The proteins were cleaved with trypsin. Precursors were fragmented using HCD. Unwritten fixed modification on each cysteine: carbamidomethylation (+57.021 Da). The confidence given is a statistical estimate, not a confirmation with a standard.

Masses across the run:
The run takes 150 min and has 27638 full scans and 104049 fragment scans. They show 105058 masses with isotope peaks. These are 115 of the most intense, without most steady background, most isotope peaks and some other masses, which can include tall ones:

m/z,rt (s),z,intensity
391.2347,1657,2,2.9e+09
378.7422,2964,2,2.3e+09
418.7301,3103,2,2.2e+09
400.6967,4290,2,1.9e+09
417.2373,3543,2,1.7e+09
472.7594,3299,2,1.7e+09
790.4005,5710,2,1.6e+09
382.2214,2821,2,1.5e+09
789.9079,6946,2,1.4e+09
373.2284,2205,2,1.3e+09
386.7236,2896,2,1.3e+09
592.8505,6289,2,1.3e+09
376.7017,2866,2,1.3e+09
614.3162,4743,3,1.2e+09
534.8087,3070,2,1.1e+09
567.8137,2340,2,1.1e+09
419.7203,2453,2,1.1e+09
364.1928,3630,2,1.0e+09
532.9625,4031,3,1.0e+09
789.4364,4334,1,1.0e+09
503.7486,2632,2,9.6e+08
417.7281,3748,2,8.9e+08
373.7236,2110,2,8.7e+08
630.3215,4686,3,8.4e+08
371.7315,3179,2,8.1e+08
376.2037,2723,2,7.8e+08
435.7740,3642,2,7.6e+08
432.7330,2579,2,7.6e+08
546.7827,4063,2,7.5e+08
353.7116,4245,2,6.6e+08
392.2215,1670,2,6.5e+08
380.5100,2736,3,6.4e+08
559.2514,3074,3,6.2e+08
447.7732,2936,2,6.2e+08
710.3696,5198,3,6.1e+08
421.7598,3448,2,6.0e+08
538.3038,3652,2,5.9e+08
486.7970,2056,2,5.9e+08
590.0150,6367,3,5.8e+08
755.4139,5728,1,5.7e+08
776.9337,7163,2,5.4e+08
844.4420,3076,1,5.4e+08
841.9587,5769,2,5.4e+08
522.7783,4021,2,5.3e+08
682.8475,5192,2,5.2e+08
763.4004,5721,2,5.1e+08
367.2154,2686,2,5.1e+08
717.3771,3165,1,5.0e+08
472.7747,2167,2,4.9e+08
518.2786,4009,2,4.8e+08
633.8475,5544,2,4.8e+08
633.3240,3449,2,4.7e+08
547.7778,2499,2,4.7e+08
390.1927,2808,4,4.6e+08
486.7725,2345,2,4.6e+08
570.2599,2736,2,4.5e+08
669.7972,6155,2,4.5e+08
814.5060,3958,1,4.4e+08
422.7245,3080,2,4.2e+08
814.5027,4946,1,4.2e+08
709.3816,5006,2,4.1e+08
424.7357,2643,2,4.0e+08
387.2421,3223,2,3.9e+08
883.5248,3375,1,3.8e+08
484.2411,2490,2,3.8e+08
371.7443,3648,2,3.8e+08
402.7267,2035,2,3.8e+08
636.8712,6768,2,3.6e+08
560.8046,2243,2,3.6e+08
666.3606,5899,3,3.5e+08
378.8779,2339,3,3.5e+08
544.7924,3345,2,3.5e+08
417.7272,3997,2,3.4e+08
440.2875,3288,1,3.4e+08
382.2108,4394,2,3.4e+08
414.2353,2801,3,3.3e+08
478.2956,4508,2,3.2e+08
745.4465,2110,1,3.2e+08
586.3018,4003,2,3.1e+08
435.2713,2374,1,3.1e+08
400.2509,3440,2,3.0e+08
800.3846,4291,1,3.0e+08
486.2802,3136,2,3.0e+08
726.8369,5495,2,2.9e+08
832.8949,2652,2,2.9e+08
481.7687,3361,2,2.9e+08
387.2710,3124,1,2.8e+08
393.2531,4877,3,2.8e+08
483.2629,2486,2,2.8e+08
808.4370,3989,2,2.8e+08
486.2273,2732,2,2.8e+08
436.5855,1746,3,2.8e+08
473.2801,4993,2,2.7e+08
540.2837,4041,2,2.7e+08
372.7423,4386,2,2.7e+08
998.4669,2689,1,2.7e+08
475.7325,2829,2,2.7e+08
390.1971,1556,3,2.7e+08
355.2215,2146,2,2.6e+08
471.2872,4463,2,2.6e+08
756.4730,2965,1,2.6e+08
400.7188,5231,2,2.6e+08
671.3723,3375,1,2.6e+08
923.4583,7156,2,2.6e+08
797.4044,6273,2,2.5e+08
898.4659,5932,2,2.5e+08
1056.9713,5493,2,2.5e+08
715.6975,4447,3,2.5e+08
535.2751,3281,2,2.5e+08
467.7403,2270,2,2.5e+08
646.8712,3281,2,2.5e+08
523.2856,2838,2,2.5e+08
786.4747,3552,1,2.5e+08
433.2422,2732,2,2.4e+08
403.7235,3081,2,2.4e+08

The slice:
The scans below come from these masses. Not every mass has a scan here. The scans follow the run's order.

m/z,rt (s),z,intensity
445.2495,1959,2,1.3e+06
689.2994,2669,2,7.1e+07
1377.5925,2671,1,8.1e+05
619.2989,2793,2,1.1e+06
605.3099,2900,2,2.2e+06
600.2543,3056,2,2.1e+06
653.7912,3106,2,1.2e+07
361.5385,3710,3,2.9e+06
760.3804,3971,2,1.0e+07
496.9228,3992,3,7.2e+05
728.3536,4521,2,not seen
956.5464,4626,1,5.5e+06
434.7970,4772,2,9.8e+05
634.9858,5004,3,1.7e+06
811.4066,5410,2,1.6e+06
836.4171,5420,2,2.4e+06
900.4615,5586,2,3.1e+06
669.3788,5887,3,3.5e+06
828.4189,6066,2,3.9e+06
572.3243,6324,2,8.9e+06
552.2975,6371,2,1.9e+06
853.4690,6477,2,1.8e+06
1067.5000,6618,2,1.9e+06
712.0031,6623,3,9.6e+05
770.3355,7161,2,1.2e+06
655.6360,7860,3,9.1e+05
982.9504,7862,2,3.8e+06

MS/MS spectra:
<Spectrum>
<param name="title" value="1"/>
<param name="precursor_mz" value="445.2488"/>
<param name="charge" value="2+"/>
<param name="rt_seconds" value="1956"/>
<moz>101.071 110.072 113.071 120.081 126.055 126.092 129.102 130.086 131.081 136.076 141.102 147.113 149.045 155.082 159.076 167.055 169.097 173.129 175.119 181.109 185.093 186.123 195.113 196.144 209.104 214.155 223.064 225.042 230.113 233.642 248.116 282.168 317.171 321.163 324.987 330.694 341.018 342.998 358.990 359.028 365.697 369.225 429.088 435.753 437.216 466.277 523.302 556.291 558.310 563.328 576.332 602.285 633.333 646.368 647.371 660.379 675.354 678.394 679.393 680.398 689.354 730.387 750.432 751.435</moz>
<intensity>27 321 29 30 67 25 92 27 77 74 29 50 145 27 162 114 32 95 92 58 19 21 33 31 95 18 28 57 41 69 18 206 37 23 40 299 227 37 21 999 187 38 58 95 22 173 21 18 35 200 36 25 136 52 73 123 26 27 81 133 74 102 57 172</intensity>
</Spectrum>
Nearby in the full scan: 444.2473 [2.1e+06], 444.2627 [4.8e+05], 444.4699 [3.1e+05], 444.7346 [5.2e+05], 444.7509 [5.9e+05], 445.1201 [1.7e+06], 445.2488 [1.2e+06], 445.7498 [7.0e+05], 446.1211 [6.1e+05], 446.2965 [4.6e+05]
Explained peaks:
175.119  y1
369.225  y3
466.277  y4
233.642  y4 2+
563.328  y5
282.168  y5 2+
660.379  y6
330.694  y6 2+
159.076  b2
230.113  b3
131.081  a2
Call: SAAPPPPPR, 0.99

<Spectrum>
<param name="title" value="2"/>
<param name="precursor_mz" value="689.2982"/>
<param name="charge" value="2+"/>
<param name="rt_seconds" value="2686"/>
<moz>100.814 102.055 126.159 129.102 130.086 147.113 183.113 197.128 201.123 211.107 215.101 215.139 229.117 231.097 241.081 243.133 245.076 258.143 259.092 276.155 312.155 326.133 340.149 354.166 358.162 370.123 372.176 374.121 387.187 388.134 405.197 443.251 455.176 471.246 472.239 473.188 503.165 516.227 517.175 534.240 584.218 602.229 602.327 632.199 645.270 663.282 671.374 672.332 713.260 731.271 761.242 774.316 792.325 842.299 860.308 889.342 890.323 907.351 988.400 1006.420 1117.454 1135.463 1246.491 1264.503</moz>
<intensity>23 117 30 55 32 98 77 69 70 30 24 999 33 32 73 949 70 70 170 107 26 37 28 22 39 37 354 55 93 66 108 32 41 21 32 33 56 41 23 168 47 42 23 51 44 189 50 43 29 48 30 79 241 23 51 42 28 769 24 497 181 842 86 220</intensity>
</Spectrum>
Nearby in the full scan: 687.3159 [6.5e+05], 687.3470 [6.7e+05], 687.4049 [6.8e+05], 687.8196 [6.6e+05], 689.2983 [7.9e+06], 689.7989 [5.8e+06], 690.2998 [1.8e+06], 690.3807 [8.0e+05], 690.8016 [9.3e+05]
Explained peaks:
147.113  y1
276.155  y2
405.197  y3
534.240  y4
663.282  y5
792.325  y6
907.351  y7
1006.420  y8
1135.463  y9
1264.503  y10
243.133  b2
372.176  b3
471.246  b4
129.102  y1-H2O
130.086  y1-NH3
258.143  y2-H2O
387.187  y3-H2O
516.227  y4-H2O
645.270  y5-H2O
774.316  y6-H2O
889.342  y7-H2O
890.323  y7-NH3
988.400  y8-H2O
1117.454  y9-H2O
1246.491  y10-H2O
354.166  b3-H2O
215.139  a2
443.251  a4
201.123  int EV-CO
211.107  int EV-H2O
215.101  int VD
229.117  int EV
231.097  int EE-CO
241.081  int EE-H2O
245.076  int DE
259.092  int EE
340.149  int EEV-H2O
358.162  int EEV
370.123  int EEE-H2O
374.121  int DEE
388.134  int EEE
473.188  int EEVD
503.165  int DEEE
517.175  int EEEE
102.055  imm. E
Call: LEEVDEEEEEK, 0.99

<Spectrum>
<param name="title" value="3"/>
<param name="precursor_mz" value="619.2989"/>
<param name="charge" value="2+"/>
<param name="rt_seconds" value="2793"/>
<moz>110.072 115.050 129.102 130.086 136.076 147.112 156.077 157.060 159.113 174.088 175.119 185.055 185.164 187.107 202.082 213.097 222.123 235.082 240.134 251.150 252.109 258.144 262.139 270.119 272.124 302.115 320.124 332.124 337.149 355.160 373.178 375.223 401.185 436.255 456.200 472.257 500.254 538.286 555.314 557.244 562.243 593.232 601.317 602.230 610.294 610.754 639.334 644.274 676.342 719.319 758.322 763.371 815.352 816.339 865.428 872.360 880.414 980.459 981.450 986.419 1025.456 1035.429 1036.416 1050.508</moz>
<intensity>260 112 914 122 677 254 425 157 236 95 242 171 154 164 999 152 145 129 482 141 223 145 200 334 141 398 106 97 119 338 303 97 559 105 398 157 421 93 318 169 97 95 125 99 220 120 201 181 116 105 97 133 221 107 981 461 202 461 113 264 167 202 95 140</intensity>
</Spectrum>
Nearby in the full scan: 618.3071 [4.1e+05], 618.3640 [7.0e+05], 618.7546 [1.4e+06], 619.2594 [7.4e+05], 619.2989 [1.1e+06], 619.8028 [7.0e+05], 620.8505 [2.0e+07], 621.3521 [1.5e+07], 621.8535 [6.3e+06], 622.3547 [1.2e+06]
Explained peaks:
147.112  y1
262.139  y2
375.223  y3
538.286  y4
639.334  y5
865.428  y7
980.459  y8
258.144  b2
129.102  y1-H2O
130.086  y1-NH3
240.134  b2-H2O
355.160  b3-H2O
610.294  parent-H2O 2+
719.319  int PETYLD
136.076  imm. Y
Call: EKDPETYLDK, 0.99
Apparently also in the isolation window: SNYGGNSTWGGH (2+), giving y1 156.077, b2 202.082, y2 213.097, y3 270.119, y4 456.200, y5 557.244, b6 593.232, y6 644.274, y7 758.322, y9 872.360, y10 1035.429

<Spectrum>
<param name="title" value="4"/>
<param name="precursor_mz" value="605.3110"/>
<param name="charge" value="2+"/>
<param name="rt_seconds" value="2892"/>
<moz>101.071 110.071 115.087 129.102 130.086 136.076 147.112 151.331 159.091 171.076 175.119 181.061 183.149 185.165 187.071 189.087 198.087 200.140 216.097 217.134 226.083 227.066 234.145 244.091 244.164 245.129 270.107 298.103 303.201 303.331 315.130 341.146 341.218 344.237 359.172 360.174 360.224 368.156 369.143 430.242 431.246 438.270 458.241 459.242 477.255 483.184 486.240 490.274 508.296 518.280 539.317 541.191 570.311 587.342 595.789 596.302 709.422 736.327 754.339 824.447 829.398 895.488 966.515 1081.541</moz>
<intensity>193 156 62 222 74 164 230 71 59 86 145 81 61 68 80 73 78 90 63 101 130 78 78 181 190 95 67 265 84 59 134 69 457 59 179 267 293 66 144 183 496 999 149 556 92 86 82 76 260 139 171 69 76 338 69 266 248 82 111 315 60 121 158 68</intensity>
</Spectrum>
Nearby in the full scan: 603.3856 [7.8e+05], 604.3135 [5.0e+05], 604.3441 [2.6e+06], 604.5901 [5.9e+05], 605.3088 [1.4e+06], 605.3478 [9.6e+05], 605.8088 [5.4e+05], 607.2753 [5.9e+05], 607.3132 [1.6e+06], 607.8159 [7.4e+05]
Explained peaks:
147.112  y1
244.164  y2
341.218  y3
438.270  y4
539.317  y5
709.422  y7
824.447  y8
895.488  y9
966.515  y10
1081.541  y11
244.091  b2
315.130  b3
129.102  y1-H2O
130.086  y1-NH3
226.083  b2-H2O
227.066  b2-NH3
298.103  b3-NH3
368.156  b4-H2O
369.143  b4-NH3
483.184  b5-H2O
541.191  b6-NH3
754.339  b8-H2O
101.071  a1
216.097  a2
596.302  parent-H2O 2+
187.071  int DA
Call: QDAADGITPPPK, 0.99

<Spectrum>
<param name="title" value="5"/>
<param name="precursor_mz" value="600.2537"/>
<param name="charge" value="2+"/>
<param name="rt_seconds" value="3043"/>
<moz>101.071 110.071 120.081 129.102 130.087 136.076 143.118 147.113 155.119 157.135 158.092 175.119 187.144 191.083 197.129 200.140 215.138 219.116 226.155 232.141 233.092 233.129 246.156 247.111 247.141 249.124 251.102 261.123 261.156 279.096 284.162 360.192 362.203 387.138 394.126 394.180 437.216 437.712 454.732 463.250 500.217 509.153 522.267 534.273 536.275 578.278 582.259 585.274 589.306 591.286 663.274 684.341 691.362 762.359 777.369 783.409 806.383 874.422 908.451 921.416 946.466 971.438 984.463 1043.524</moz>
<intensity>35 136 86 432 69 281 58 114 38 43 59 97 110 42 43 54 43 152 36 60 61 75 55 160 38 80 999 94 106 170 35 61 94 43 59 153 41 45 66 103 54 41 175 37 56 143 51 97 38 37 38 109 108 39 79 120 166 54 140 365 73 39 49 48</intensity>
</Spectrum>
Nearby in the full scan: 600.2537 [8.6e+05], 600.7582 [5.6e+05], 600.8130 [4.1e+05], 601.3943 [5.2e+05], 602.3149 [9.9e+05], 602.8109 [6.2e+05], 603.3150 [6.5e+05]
Explained peaks:
147.113  y1
261.156  y2
362.203  y3
463.250  y4
578.278  y5
691.362  y6
806.383  y7
921.416  y8
279.096  b2
394.126  b3
509.153  b4
129.102  y1-H2O
130.087  y1-NH3
251.102  a2
136.076  imm. Y
Call: DYDDIDTTNK, 0.99

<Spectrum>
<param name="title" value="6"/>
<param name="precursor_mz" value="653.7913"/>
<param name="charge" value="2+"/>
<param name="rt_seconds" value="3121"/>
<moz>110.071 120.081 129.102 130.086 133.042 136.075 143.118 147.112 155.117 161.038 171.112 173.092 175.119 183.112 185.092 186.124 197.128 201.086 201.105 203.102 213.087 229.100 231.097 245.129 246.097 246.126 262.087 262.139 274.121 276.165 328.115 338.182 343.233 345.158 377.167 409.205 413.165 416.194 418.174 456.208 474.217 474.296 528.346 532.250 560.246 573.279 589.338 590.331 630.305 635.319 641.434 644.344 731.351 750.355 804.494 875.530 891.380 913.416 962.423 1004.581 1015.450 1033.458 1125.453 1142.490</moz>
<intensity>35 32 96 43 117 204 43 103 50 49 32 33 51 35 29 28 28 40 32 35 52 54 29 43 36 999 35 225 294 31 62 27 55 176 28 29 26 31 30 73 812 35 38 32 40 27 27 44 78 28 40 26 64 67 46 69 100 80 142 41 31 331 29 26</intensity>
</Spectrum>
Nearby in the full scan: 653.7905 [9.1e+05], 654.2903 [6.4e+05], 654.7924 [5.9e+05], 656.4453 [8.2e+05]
Explained peaks:
147.112  y1
262.139  y2
377.167  y3
474.217  y4
573.279  y5
630.305  y6
731.351  y7
891.380  y8
962.423  y9
1033.458  y10
274.121  b2
345.158  b3
416.194  b4
129.102  y1-H2O
130.086  y1-NH3
456.208  y4-H2O
1015.450  y10-H2O
133.042  a1
246.126  a2
185.092  int PD-CO
197.128  int VP
213.087  int PD
262.087  int CT
328.115  int PDD
418.174  int CTGV
Call: CIAACTGVPDDK, 0.99

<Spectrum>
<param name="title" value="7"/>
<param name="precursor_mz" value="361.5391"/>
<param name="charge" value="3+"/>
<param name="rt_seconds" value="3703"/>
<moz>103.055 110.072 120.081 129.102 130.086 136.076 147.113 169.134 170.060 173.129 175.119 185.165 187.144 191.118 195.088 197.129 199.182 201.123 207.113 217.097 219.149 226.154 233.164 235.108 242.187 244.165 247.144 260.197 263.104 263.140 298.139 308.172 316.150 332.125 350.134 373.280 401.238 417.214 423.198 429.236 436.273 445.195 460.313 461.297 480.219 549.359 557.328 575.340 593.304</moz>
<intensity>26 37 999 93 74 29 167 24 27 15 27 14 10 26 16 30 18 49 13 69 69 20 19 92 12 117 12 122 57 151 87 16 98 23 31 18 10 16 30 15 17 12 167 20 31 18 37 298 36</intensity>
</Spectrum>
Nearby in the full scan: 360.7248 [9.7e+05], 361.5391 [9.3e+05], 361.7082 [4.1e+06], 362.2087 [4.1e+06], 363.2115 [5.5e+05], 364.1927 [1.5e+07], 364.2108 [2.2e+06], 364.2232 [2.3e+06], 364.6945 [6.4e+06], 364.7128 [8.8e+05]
Explained peaks: none
Call: unassigned

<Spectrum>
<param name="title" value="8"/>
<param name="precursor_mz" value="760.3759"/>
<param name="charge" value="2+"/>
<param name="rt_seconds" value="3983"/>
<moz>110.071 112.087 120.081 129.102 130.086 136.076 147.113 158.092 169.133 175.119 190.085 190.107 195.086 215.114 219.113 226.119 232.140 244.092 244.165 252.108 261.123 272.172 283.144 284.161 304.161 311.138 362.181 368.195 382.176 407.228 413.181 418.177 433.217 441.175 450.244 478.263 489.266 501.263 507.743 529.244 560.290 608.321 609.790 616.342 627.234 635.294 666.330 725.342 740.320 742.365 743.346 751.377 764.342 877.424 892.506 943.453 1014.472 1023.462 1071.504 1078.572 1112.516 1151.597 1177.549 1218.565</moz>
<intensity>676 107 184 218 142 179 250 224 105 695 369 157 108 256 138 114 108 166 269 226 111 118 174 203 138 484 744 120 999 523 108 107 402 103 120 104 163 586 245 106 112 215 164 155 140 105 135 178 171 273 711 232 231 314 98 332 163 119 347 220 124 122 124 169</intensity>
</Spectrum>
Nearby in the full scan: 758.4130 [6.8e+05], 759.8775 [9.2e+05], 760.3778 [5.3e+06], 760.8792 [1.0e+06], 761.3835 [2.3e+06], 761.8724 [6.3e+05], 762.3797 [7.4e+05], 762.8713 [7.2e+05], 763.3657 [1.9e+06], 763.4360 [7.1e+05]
Explained peaks:
175.119  y1
304.161  y2
635.294  y5
764.342  y6
877.424  y7
1014.472  y8
507.743  y8 2+
1071.504  y9
1218.565  y10
609.790  y10 2+
666.330  y11 2+
158.092  y1-NH3
284.161  b3-H2O
110.071  imm. H
112.087  imm. R-NH3
120.081  imm. F
Call: STLFGHLETTEER, 0.99

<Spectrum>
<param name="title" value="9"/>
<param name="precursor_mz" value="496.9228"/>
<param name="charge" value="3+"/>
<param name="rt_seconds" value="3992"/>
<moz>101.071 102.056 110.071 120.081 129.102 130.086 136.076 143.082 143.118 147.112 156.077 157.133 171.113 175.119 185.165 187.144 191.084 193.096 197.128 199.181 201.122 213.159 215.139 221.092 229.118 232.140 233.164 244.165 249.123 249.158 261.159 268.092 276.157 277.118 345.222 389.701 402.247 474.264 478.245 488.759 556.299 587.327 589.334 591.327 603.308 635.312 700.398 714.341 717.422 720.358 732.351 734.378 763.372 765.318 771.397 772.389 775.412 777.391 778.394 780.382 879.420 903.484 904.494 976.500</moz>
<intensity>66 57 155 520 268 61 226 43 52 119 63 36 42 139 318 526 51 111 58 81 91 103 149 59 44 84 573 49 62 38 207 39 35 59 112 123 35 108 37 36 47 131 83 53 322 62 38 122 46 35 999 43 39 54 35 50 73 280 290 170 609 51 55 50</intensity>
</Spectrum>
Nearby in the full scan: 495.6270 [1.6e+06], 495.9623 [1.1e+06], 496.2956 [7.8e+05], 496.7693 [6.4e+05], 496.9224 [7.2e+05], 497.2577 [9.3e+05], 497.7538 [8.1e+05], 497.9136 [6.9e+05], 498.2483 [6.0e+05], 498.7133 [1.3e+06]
Explained peaks: none
Call: no reliable match

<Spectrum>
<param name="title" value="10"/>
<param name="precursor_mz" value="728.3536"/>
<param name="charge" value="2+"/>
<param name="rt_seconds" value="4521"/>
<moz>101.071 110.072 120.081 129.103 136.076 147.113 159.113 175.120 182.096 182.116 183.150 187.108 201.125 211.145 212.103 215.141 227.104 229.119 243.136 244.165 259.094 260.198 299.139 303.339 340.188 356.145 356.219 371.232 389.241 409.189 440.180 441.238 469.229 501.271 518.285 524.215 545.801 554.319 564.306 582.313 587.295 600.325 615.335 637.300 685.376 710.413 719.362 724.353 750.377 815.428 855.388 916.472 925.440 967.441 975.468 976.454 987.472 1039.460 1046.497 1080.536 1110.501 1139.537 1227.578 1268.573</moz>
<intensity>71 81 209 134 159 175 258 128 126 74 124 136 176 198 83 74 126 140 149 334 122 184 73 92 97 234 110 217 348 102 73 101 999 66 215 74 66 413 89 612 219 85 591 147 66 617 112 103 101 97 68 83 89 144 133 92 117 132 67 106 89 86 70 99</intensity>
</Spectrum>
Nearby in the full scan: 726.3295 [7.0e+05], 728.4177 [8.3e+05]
Explained peaks:
175.120  y1
587.295  y4
724.353  y5
967.441  y7
229.119  b2
201.125  a2
110.072  imm. H
120.081  imm. F
Call: EVFLNEHPEWR, 0.90

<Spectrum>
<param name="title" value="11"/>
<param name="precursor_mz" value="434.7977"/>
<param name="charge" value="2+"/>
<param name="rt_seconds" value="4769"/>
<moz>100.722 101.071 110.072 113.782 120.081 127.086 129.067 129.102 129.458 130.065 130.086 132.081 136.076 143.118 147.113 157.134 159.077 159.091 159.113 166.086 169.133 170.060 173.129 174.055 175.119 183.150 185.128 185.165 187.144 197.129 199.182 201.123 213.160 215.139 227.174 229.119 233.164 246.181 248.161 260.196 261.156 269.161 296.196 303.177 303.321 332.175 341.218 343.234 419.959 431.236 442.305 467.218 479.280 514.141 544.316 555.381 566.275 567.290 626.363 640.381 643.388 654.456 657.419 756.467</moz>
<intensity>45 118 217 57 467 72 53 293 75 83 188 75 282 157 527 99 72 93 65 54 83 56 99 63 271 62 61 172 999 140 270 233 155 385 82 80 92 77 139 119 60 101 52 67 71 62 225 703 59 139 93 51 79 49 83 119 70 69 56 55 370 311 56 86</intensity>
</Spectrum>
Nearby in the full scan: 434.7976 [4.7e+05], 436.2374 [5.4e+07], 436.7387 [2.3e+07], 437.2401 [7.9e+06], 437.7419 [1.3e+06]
Explained peaks:
147.113  y1
246.181  y2
343.234  y3
442.305  y4
555.381  y5
654.456  y6
215.139  b2
129.102  y1-H2O
130.086  y1-NH3
197.129  b2-H2O
296.196  b3-H2O
187.144  a2
Call: TLVLVPVK, 0.99

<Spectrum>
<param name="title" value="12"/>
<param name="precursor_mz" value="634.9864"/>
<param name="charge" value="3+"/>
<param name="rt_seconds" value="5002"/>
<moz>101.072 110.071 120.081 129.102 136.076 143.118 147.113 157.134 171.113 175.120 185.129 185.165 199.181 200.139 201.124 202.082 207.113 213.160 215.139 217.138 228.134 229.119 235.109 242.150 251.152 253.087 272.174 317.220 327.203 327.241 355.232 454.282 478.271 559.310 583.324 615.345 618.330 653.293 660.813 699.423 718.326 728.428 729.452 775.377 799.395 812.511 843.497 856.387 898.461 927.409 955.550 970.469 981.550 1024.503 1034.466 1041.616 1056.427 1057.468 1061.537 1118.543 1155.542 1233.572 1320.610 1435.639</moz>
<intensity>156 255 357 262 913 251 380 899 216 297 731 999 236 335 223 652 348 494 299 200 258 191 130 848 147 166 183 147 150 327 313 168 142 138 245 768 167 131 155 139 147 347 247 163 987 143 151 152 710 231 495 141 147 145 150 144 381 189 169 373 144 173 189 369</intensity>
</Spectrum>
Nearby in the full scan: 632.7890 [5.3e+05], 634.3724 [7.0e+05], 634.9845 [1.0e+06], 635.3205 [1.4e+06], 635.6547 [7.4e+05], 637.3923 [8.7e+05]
Explained peaks:
147.113  y1
317.220  y3
454.282  y4
583.324  y5
799.395  y7
898.461  y8
1061.537  y9
1118.543  y10
1233.572  y11
660.813  y12 2+
1435.639  y13
718.326  y13 2+
185.129  b2
242.150  b3
355.232  b4
1320.610  b13
129.102  y1-H2O
157.134  a2
327.241  a4
143.118  int GL-CO
171.113  int GL
201.124  int VT
229.119  int ID
110.071  imm. H
136.076  imm. Y
Call: LAGLIDSDGYVTDEHGIK, 0.99

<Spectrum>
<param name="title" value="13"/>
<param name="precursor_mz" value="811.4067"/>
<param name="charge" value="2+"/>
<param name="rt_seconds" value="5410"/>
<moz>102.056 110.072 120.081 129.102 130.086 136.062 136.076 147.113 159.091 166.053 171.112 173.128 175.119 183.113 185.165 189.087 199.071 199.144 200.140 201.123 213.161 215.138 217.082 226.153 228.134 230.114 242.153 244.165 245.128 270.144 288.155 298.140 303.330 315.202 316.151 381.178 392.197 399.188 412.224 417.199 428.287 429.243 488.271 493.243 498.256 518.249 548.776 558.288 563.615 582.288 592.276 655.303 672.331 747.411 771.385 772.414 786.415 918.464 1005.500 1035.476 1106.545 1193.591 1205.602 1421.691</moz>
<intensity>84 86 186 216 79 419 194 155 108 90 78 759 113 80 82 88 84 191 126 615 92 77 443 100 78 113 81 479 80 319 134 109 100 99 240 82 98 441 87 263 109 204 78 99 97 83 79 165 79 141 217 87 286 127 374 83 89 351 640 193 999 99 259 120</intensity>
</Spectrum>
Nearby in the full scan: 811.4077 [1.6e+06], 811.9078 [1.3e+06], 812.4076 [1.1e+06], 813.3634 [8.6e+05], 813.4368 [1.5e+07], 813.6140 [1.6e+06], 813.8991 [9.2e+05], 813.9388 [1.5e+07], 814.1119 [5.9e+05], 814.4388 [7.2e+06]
Explained peaks:
147.113  y1
244.165  y2
315.202  y3
429.243  y4
558.288  y5
672.331  y6
918.464  y8
1005.500  y9
1106.545  y10
1421.691  y13
201.123  b2
288.155  b3
417.199  b4
129.102  y1-H2O
130.086  y1-NH3
226.153  y2-H2O
655.303  y6-NH3
183.113  b2-H2O
270.144  b3-H2O
399.188  b4-H2O
498.256  b5-H2O
173.128  a2
189.087  int TS
199.071  int SE-H2O
217.082  int SE
298.140  int SEV-H2O
316.151  int SEV
102.056  imm. E
120.081  imm. F
Call: SLSEVTSFVNENAPK, 0.99

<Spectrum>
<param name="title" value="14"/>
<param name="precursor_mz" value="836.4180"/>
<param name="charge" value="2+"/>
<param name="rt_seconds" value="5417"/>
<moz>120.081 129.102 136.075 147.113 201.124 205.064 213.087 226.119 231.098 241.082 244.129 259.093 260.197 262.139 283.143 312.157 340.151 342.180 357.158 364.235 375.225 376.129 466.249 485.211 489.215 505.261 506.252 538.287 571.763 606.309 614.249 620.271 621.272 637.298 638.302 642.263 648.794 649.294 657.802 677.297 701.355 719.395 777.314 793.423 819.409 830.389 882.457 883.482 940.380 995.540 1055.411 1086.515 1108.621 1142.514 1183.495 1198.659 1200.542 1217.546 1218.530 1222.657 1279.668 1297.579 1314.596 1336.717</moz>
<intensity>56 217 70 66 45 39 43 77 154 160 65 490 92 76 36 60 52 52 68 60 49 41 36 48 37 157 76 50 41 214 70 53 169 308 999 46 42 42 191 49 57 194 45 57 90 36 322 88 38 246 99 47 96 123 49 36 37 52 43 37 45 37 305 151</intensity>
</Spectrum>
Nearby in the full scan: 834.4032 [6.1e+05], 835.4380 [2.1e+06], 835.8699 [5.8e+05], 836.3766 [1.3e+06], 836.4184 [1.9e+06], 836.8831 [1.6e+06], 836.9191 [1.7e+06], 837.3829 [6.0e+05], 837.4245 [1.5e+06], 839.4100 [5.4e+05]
Explained peaks:
147.113  y1
262.139  y2
505.261  y5
606.309  y6
719.395  y7
882.457  y8
995.540  y9
1108.621  y10
1222.657  y11
1279.668  y12
1336.717  y13
677.297  b7
129.102  y1-H2O
244.129  y2-H2O
649.294  a7
376.129  int M(+15.99)GGN
136.075  imm. Y
Call: STM(+15.99)GGNLLYLTGSVDK, 0.70; STM(+15.99)GGNILYLTGSVDK, 0.25

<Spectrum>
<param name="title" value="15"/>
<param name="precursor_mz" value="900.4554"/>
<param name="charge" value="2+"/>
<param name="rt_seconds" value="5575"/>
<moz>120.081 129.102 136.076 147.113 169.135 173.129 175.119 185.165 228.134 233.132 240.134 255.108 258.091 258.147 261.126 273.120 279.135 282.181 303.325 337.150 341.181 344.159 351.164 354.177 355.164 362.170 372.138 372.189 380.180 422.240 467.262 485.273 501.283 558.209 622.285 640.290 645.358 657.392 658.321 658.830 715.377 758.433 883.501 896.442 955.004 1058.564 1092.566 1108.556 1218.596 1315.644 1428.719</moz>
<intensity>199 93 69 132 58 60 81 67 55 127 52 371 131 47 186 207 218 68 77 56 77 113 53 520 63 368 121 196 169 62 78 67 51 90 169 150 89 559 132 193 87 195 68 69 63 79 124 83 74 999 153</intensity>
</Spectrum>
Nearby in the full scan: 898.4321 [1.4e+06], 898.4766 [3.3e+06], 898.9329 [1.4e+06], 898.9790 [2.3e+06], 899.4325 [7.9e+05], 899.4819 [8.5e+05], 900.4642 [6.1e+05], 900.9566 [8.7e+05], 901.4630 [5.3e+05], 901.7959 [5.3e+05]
Explained peaks:
147.113  y1
657.392  y7
758.433  y8
1058.564  y10
1218.596  y11
1315.644  y12
658.321  y12 2+
1428.719  y13
273.120  b3
372.189  b4
485.273  b5
129.102  y1-H2O
255.108  b3-H2O
354.177  b4-H2O
355.164  b4-NH3
467.262  b5-H2O
240.134  int GTV-H2O
258.091  int PC
258.147  int GTV
558.209  int PCNW
Call: NGTVLPCNWTPGAATIK, 0.99

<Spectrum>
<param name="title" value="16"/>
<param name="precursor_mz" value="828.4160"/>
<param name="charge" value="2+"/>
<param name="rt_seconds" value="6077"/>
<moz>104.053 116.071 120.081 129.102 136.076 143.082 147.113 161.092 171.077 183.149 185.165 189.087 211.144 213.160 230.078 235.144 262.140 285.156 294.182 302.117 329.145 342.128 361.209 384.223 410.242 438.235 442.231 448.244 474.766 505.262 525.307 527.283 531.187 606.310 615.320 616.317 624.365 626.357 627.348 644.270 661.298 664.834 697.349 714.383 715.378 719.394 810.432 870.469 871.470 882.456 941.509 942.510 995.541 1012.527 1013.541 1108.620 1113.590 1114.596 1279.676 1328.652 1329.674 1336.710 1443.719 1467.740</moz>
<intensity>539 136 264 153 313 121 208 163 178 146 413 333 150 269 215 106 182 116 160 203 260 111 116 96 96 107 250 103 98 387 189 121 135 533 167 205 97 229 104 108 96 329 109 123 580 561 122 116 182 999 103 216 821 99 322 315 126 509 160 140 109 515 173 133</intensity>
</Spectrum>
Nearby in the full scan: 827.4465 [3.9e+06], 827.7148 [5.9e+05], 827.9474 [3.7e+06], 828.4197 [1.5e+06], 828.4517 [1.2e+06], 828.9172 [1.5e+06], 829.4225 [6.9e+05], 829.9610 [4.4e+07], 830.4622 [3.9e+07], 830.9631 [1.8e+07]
Explained peaks:
147.113  y1
262.140  y2
361.209  y3
448.244  y4
505.262  y5
606.310  y6
719.394  y7
882.456  y8
995.541  y9
1108.620  y10
1336.710  y13
1467.740  y14
189.087  b2
661.298  b7
129.102  y1-H2O
171.077  b2-H2O
302.117  b3-H2O
531.187  b6-NH3
644.270  b7-NH3
161.092  a2
285.156  int GNL
104.053  imm. M
136.076  imm. Y
Call: STMGGNLLYLTGSVDK, 0.70; STMGGNILYLTGSVDK, 0.25

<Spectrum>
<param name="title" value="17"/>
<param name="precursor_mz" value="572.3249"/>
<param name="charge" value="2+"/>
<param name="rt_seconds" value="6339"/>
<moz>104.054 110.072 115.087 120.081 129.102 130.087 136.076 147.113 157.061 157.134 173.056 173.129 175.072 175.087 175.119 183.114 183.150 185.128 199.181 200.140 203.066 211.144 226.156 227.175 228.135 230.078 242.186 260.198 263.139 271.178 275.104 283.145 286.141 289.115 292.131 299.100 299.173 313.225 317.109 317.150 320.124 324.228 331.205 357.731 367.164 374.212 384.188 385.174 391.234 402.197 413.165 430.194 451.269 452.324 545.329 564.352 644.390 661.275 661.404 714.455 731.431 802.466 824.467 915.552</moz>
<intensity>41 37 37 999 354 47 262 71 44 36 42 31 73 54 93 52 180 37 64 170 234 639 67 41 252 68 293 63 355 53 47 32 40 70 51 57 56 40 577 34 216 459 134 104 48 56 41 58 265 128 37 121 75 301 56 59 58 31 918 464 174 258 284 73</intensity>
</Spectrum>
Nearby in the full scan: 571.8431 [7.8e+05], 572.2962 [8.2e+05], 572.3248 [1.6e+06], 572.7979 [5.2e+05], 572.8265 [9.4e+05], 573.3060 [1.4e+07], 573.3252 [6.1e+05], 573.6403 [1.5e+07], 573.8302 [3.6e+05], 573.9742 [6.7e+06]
Explained peaks:
263.139  y2
391.234  y3
714.455  y6
357.731  y6 2+
203.066  b2
317.109  b3
430.194  b4
374.212  y3-NH3
299.100  b3-H2O
413.165  b4-NH3
175.072  a2
289.115  a3
402.197  a4
324.228  int LPL
452.324  int PLIK
120.081  imm. F
Call: SDNLPLIKPF, 0.98

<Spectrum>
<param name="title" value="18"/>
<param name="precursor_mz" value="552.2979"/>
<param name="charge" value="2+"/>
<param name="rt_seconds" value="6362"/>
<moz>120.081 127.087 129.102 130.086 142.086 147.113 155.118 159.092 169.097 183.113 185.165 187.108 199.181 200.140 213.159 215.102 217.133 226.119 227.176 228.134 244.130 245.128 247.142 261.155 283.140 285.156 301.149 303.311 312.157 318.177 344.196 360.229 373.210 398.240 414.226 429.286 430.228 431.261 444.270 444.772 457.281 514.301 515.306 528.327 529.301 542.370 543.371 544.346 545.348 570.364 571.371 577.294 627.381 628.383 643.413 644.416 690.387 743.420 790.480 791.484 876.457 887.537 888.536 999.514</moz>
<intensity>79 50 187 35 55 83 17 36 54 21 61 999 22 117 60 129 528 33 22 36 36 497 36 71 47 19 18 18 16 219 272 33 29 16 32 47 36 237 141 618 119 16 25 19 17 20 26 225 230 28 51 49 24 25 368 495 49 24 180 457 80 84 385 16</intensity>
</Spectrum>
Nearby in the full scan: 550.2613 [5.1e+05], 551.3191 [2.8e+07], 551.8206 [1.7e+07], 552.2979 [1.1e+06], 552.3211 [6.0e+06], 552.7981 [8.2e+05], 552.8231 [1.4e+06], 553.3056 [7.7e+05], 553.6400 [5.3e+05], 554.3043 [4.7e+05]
Explained peaks:
147.113  y1
373.210  y3
430.228  y4
577.294  y5
690.387  y6
876.457  y7
228.134  b2
129.102  y1-H2O
130.086  y1-NH3
200.140  a2
120.081  imm. F
159.092  imm. W
Call: NLWLFGPEK, 0.80

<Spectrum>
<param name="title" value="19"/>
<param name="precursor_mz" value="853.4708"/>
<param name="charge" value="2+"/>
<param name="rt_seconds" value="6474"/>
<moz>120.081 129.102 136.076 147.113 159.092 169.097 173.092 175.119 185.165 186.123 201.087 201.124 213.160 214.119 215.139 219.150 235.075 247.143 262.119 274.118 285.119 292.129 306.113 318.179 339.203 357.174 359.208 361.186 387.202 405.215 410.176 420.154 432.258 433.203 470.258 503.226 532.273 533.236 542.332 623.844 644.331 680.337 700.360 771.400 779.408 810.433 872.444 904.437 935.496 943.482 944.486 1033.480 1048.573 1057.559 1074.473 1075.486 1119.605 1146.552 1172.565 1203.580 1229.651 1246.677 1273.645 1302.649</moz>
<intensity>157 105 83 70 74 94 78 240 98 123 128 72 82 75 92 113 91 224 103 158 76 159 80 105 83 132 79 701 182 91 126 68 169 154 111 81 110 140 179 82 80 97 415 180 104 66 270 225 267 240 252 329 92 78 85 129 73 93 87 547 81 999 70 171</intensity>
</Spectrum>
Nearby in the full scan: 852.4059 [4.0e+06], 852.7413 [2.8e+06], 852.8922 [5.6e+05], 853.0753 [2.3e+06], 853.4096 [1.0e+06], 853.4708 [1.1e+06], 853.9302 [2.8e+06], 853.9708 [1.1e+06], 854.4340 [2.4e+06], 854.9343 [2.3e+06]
Explained peaks:
147.113  y1
680.337  y6
779.408  y7
935.496  y9
1048.573  y10
1246.677  y12
623.844  y12 2+
247.143  b2
361.186  b3
129.102  y1-H2O
201.124  y2-NH3
1229.651  y12-NH3
219.150  a2
120.081  imm. F
Call: VFNVPTIGVVNSNFAK, 0.99

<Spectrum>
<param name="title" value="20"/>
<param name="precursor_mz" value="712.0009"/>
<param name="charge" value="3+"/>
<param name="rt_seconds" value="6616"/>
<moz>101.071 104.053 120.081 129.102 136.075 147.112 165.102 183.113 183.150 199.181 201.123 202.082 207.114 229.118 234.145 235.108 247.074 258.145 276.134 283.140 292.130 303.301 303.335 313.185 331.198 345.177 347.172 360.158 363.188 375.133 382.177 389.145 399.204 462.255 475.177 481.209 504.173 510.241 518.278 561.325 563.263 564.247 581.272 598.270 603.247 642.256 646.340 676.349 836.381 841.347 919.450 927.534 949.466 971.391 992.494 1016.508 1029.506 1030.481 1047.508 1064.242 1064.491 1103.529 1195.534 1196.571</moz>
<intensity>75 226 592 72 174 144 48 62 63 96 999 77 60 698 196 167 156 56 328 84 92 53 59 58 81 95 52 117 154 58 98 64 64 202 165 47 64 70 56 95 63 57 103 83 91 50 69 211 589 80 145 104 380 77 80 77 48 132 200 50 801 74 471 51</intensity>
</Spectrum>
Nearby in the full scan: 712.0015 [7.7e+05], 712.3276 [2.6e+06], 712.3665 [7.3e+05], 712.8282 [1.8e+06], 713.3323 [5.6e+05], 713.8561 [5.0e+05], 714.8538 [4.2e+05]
Explained peaks:
147.112  y1
518.278  y4
646.340  y5
919.450  y7
1047.508  y8
841.347  b7
129.102  y1-H2O
258.145  y2-H2O
1029.506  y8-H2O
1030.481  y8-NH3
389.145  b3-NH3
971.391  b8-NH3
101.071  a1
120.081  imm. F
136.075  imm. Y
Call: QNYYTGNFVQCLQEIEK, 0.90
Apparently also in the isolation window: DLMDLCDVVESK (2+), giving b2 229.118, y2 234.145, b3 360.158, y3 363.188, y4 462.255, y5 561.325, y6 676.349, y7 836.381, y8 949.466, y9 1064.491, y10 1195.534

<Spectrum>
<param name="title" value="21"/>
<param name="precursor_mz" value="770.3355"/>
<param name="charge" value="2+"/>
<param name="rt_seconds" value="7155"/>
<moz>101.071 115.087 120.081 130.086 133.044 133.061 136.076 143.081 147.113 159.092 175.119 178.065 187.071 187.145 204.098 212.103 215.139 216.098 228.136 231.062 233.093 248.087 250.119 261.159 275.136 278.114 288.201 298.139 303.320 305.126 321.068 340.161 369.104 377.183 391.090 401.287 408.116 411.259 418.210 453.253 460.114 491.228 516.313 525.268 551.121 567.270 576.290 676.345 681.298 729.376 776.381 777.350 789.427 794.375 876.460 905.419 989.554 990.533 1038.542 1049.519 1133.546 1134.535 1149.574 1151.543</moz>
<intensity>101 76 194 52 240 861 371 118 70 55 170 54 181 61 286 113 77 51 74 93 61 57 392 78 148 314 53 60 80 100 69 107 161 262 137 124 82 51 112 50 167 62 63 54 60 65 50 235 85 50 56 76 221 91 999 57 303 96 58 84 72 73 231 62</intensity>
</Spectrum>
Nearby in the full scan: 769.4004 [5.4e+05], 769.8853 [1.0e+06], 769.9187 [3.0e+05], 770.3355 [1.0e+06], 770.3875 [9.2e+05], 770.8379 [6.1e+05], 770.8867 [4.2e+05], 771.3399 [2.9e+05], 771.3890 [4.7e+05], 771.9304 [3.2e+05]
Explained peaks:
175.119  y1
288.201  y2
401.287  y3
516.313  y4
676.345  y5
789.427  y6
876.460  y7
989.554  y8
1149.574  y9
231.062  b2
391.090  b3
551.121  b4
133.044  imm. C(cam)
Call: DDCCISLCDLLR, 0.99

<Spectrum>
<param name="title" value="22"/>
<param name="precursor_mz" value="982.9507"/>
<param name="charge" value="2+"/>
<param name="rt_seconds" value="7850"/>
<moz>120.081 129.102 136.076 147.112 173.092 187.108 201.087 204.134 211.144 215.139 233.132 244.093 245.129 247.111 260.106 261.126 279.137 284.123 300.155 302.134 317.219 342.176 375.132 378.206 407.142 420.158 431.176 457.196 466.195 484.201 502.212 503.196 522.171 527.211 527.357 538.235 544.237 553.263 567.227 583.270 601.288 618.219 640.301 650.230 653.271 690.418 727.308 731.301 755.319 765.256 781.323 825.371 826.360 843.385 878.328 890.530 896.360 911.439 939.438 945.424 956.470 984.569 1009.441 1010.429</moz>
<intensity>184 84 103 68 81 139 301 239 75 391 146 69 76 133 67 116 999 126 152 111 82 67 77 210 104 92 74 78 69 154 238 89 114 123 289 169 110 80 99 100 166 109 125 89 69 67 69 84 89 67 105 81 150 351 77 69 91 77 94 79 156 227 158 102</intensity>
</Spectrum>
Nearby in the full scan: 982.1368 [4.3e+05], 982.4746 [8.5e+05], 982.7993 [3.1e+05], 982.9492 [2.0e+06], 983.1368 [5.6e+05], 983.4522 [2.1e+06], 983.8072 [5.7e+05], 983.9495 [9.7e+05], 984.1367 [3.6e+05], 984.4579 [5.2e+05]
Explained peaks:
279.137  y2
378.206  y3
538.235  y4
653.271  y5
781.323  y7
896.360  y8
1009.441  y9
201.087  b2
300.155  b3
502.212  b5
601.288  b6
843.385  b9
956.470  b10
215.139  y2-CH4SO
261.126  y2-H2O
878.328  y8-H2O
484.201  b5-H2O
583.270  b6-H2O
640.301  b7-H2O
755.319  b8-NH3
825.371  b9-H2O
826.360  b9-NH3
939.438  b10-NH3
173.092  a2
187.108  int VS
244.093  int DGA
247.111  int VM(+15.99)
260.106  int CV
284.123  int VSD-H2O
302.134  int VSD
342.176  int VGNA
375.132  int DCV
407.142  int CVM(+15.99)
431.176  int EVSD
522.171  int DCVM(+15.99)
Call: AEVSDVGNAILDGADCVM(+15.99)L, 0.99

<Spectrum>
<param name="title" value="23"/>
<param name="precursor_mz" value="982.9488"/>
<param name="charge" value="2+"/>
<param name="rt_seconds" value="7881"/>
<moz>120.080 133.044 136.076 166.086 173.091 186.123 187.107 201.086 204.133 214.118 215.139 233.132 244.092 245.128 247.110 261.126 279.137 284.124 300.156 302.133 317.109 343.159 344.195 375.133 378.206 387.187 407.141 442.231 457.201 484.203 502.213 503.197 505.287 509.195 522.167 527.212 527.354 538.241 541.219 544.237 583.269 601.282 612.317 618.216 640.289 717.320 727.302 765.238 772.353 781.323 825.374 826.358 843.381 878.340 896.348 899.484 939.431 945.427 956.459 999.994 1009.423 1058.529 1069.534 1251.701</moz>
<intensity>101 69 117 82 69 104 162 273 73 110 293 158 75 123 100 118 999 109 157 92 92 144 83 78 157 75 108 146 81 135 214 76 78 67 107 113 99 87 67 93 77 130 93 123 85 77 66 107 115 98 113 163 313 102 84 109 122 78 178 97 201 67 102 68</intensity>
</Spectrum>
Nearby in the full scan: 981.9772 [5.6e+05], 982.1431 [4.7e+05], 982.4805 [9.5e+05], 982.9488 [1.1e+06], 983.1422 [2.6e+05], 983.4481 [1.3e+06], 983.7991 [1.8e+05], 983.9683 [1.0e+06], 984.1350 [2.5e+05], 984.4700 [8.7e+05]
The same precursor as scan 22. The peaks in common include that scan's b9, b10, y2, y3, y4, y7, y8 and y9.
Explained peaks:
279.137  y2
378.206  y3
538.241  y4
781.323  y7
896.348  y8
1009.423  y9
201.086  b2
300.156  b3
387.187  b4
502.213  b5
601.282  b6
772.353  b8
843.381  b9
956.459  b10
215.139  y2-CH4SO
261.126  y2-H2O
717.320  y7-CH4SO
878.340  y8-H2O
484.203  b5-H2O
583.269  b6-H2O
640.289  b7-H2O
825.374  b9-H2O
826.358  b9-NH3
939.431  b10-NH3
173.091  a2
187.107  int VS
244.092  int DGA
247.110  int VM(+15.99)
284.124  int VSD-H2O
302.133  int VSD
375.133  int DCV
407.141  int CVM(+15.99)
522.167  int DCVM(+15.99)
133.044  imm. C(cam)
Call: AEVSDVGNAILDGADCVM(+15.99)L, 0.99

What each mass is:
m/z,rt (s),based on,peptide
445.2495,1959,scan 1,SAAPPPPPR
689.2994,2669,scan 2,LEEVDEEEEEK
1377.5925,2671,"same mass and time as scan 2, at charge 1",LEEVDEEEEEK
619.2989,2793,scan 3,EKDPETYLDK
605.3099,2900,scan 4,QDAADGITPPPK
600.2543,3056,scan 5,DYDDIDTTNK
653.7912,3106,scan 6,CIAACTGVPDDK
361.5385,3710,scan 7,unknown
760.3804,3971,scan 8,STLFGHLETTEER
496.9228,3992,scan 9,unknown
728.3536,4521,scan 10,EVFLNEHPEWR
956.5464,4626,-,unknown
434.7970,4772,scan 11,TLVLVPVK
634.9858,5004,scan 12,LAGLIDSDGYVTDEHGIK
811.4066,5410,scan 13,SLSEVTSFVNENAPK
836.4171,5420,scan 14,STM(+15.99)GGNLLYLTGSVDK (I or L uncertain)
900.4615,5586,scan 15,NGTVLPCNWTPGAATIK
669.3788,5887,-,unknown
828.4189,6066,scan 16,STMGGNLLYLTGSVDK (I or L uncertain)
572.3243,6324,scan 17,SDNLPLIKPF
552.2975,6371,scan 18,NLWLFGPEK (uncertain)
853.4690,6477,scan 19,VFNVPTIGVVNSNFAK
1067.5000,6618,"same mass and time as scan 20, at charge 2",QNYYTGNFVQCLQEIEK
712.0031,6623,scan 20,QNYYTGNFVQCLQEIEK
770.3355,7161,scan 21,DDCCISLCDLLR
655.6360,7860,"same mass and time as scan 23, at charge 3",AEVSDVGNAILDGADCVM(+15.99)L
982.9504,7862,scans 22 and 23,AEVSDVGNAILDGADCVM(+15.99)L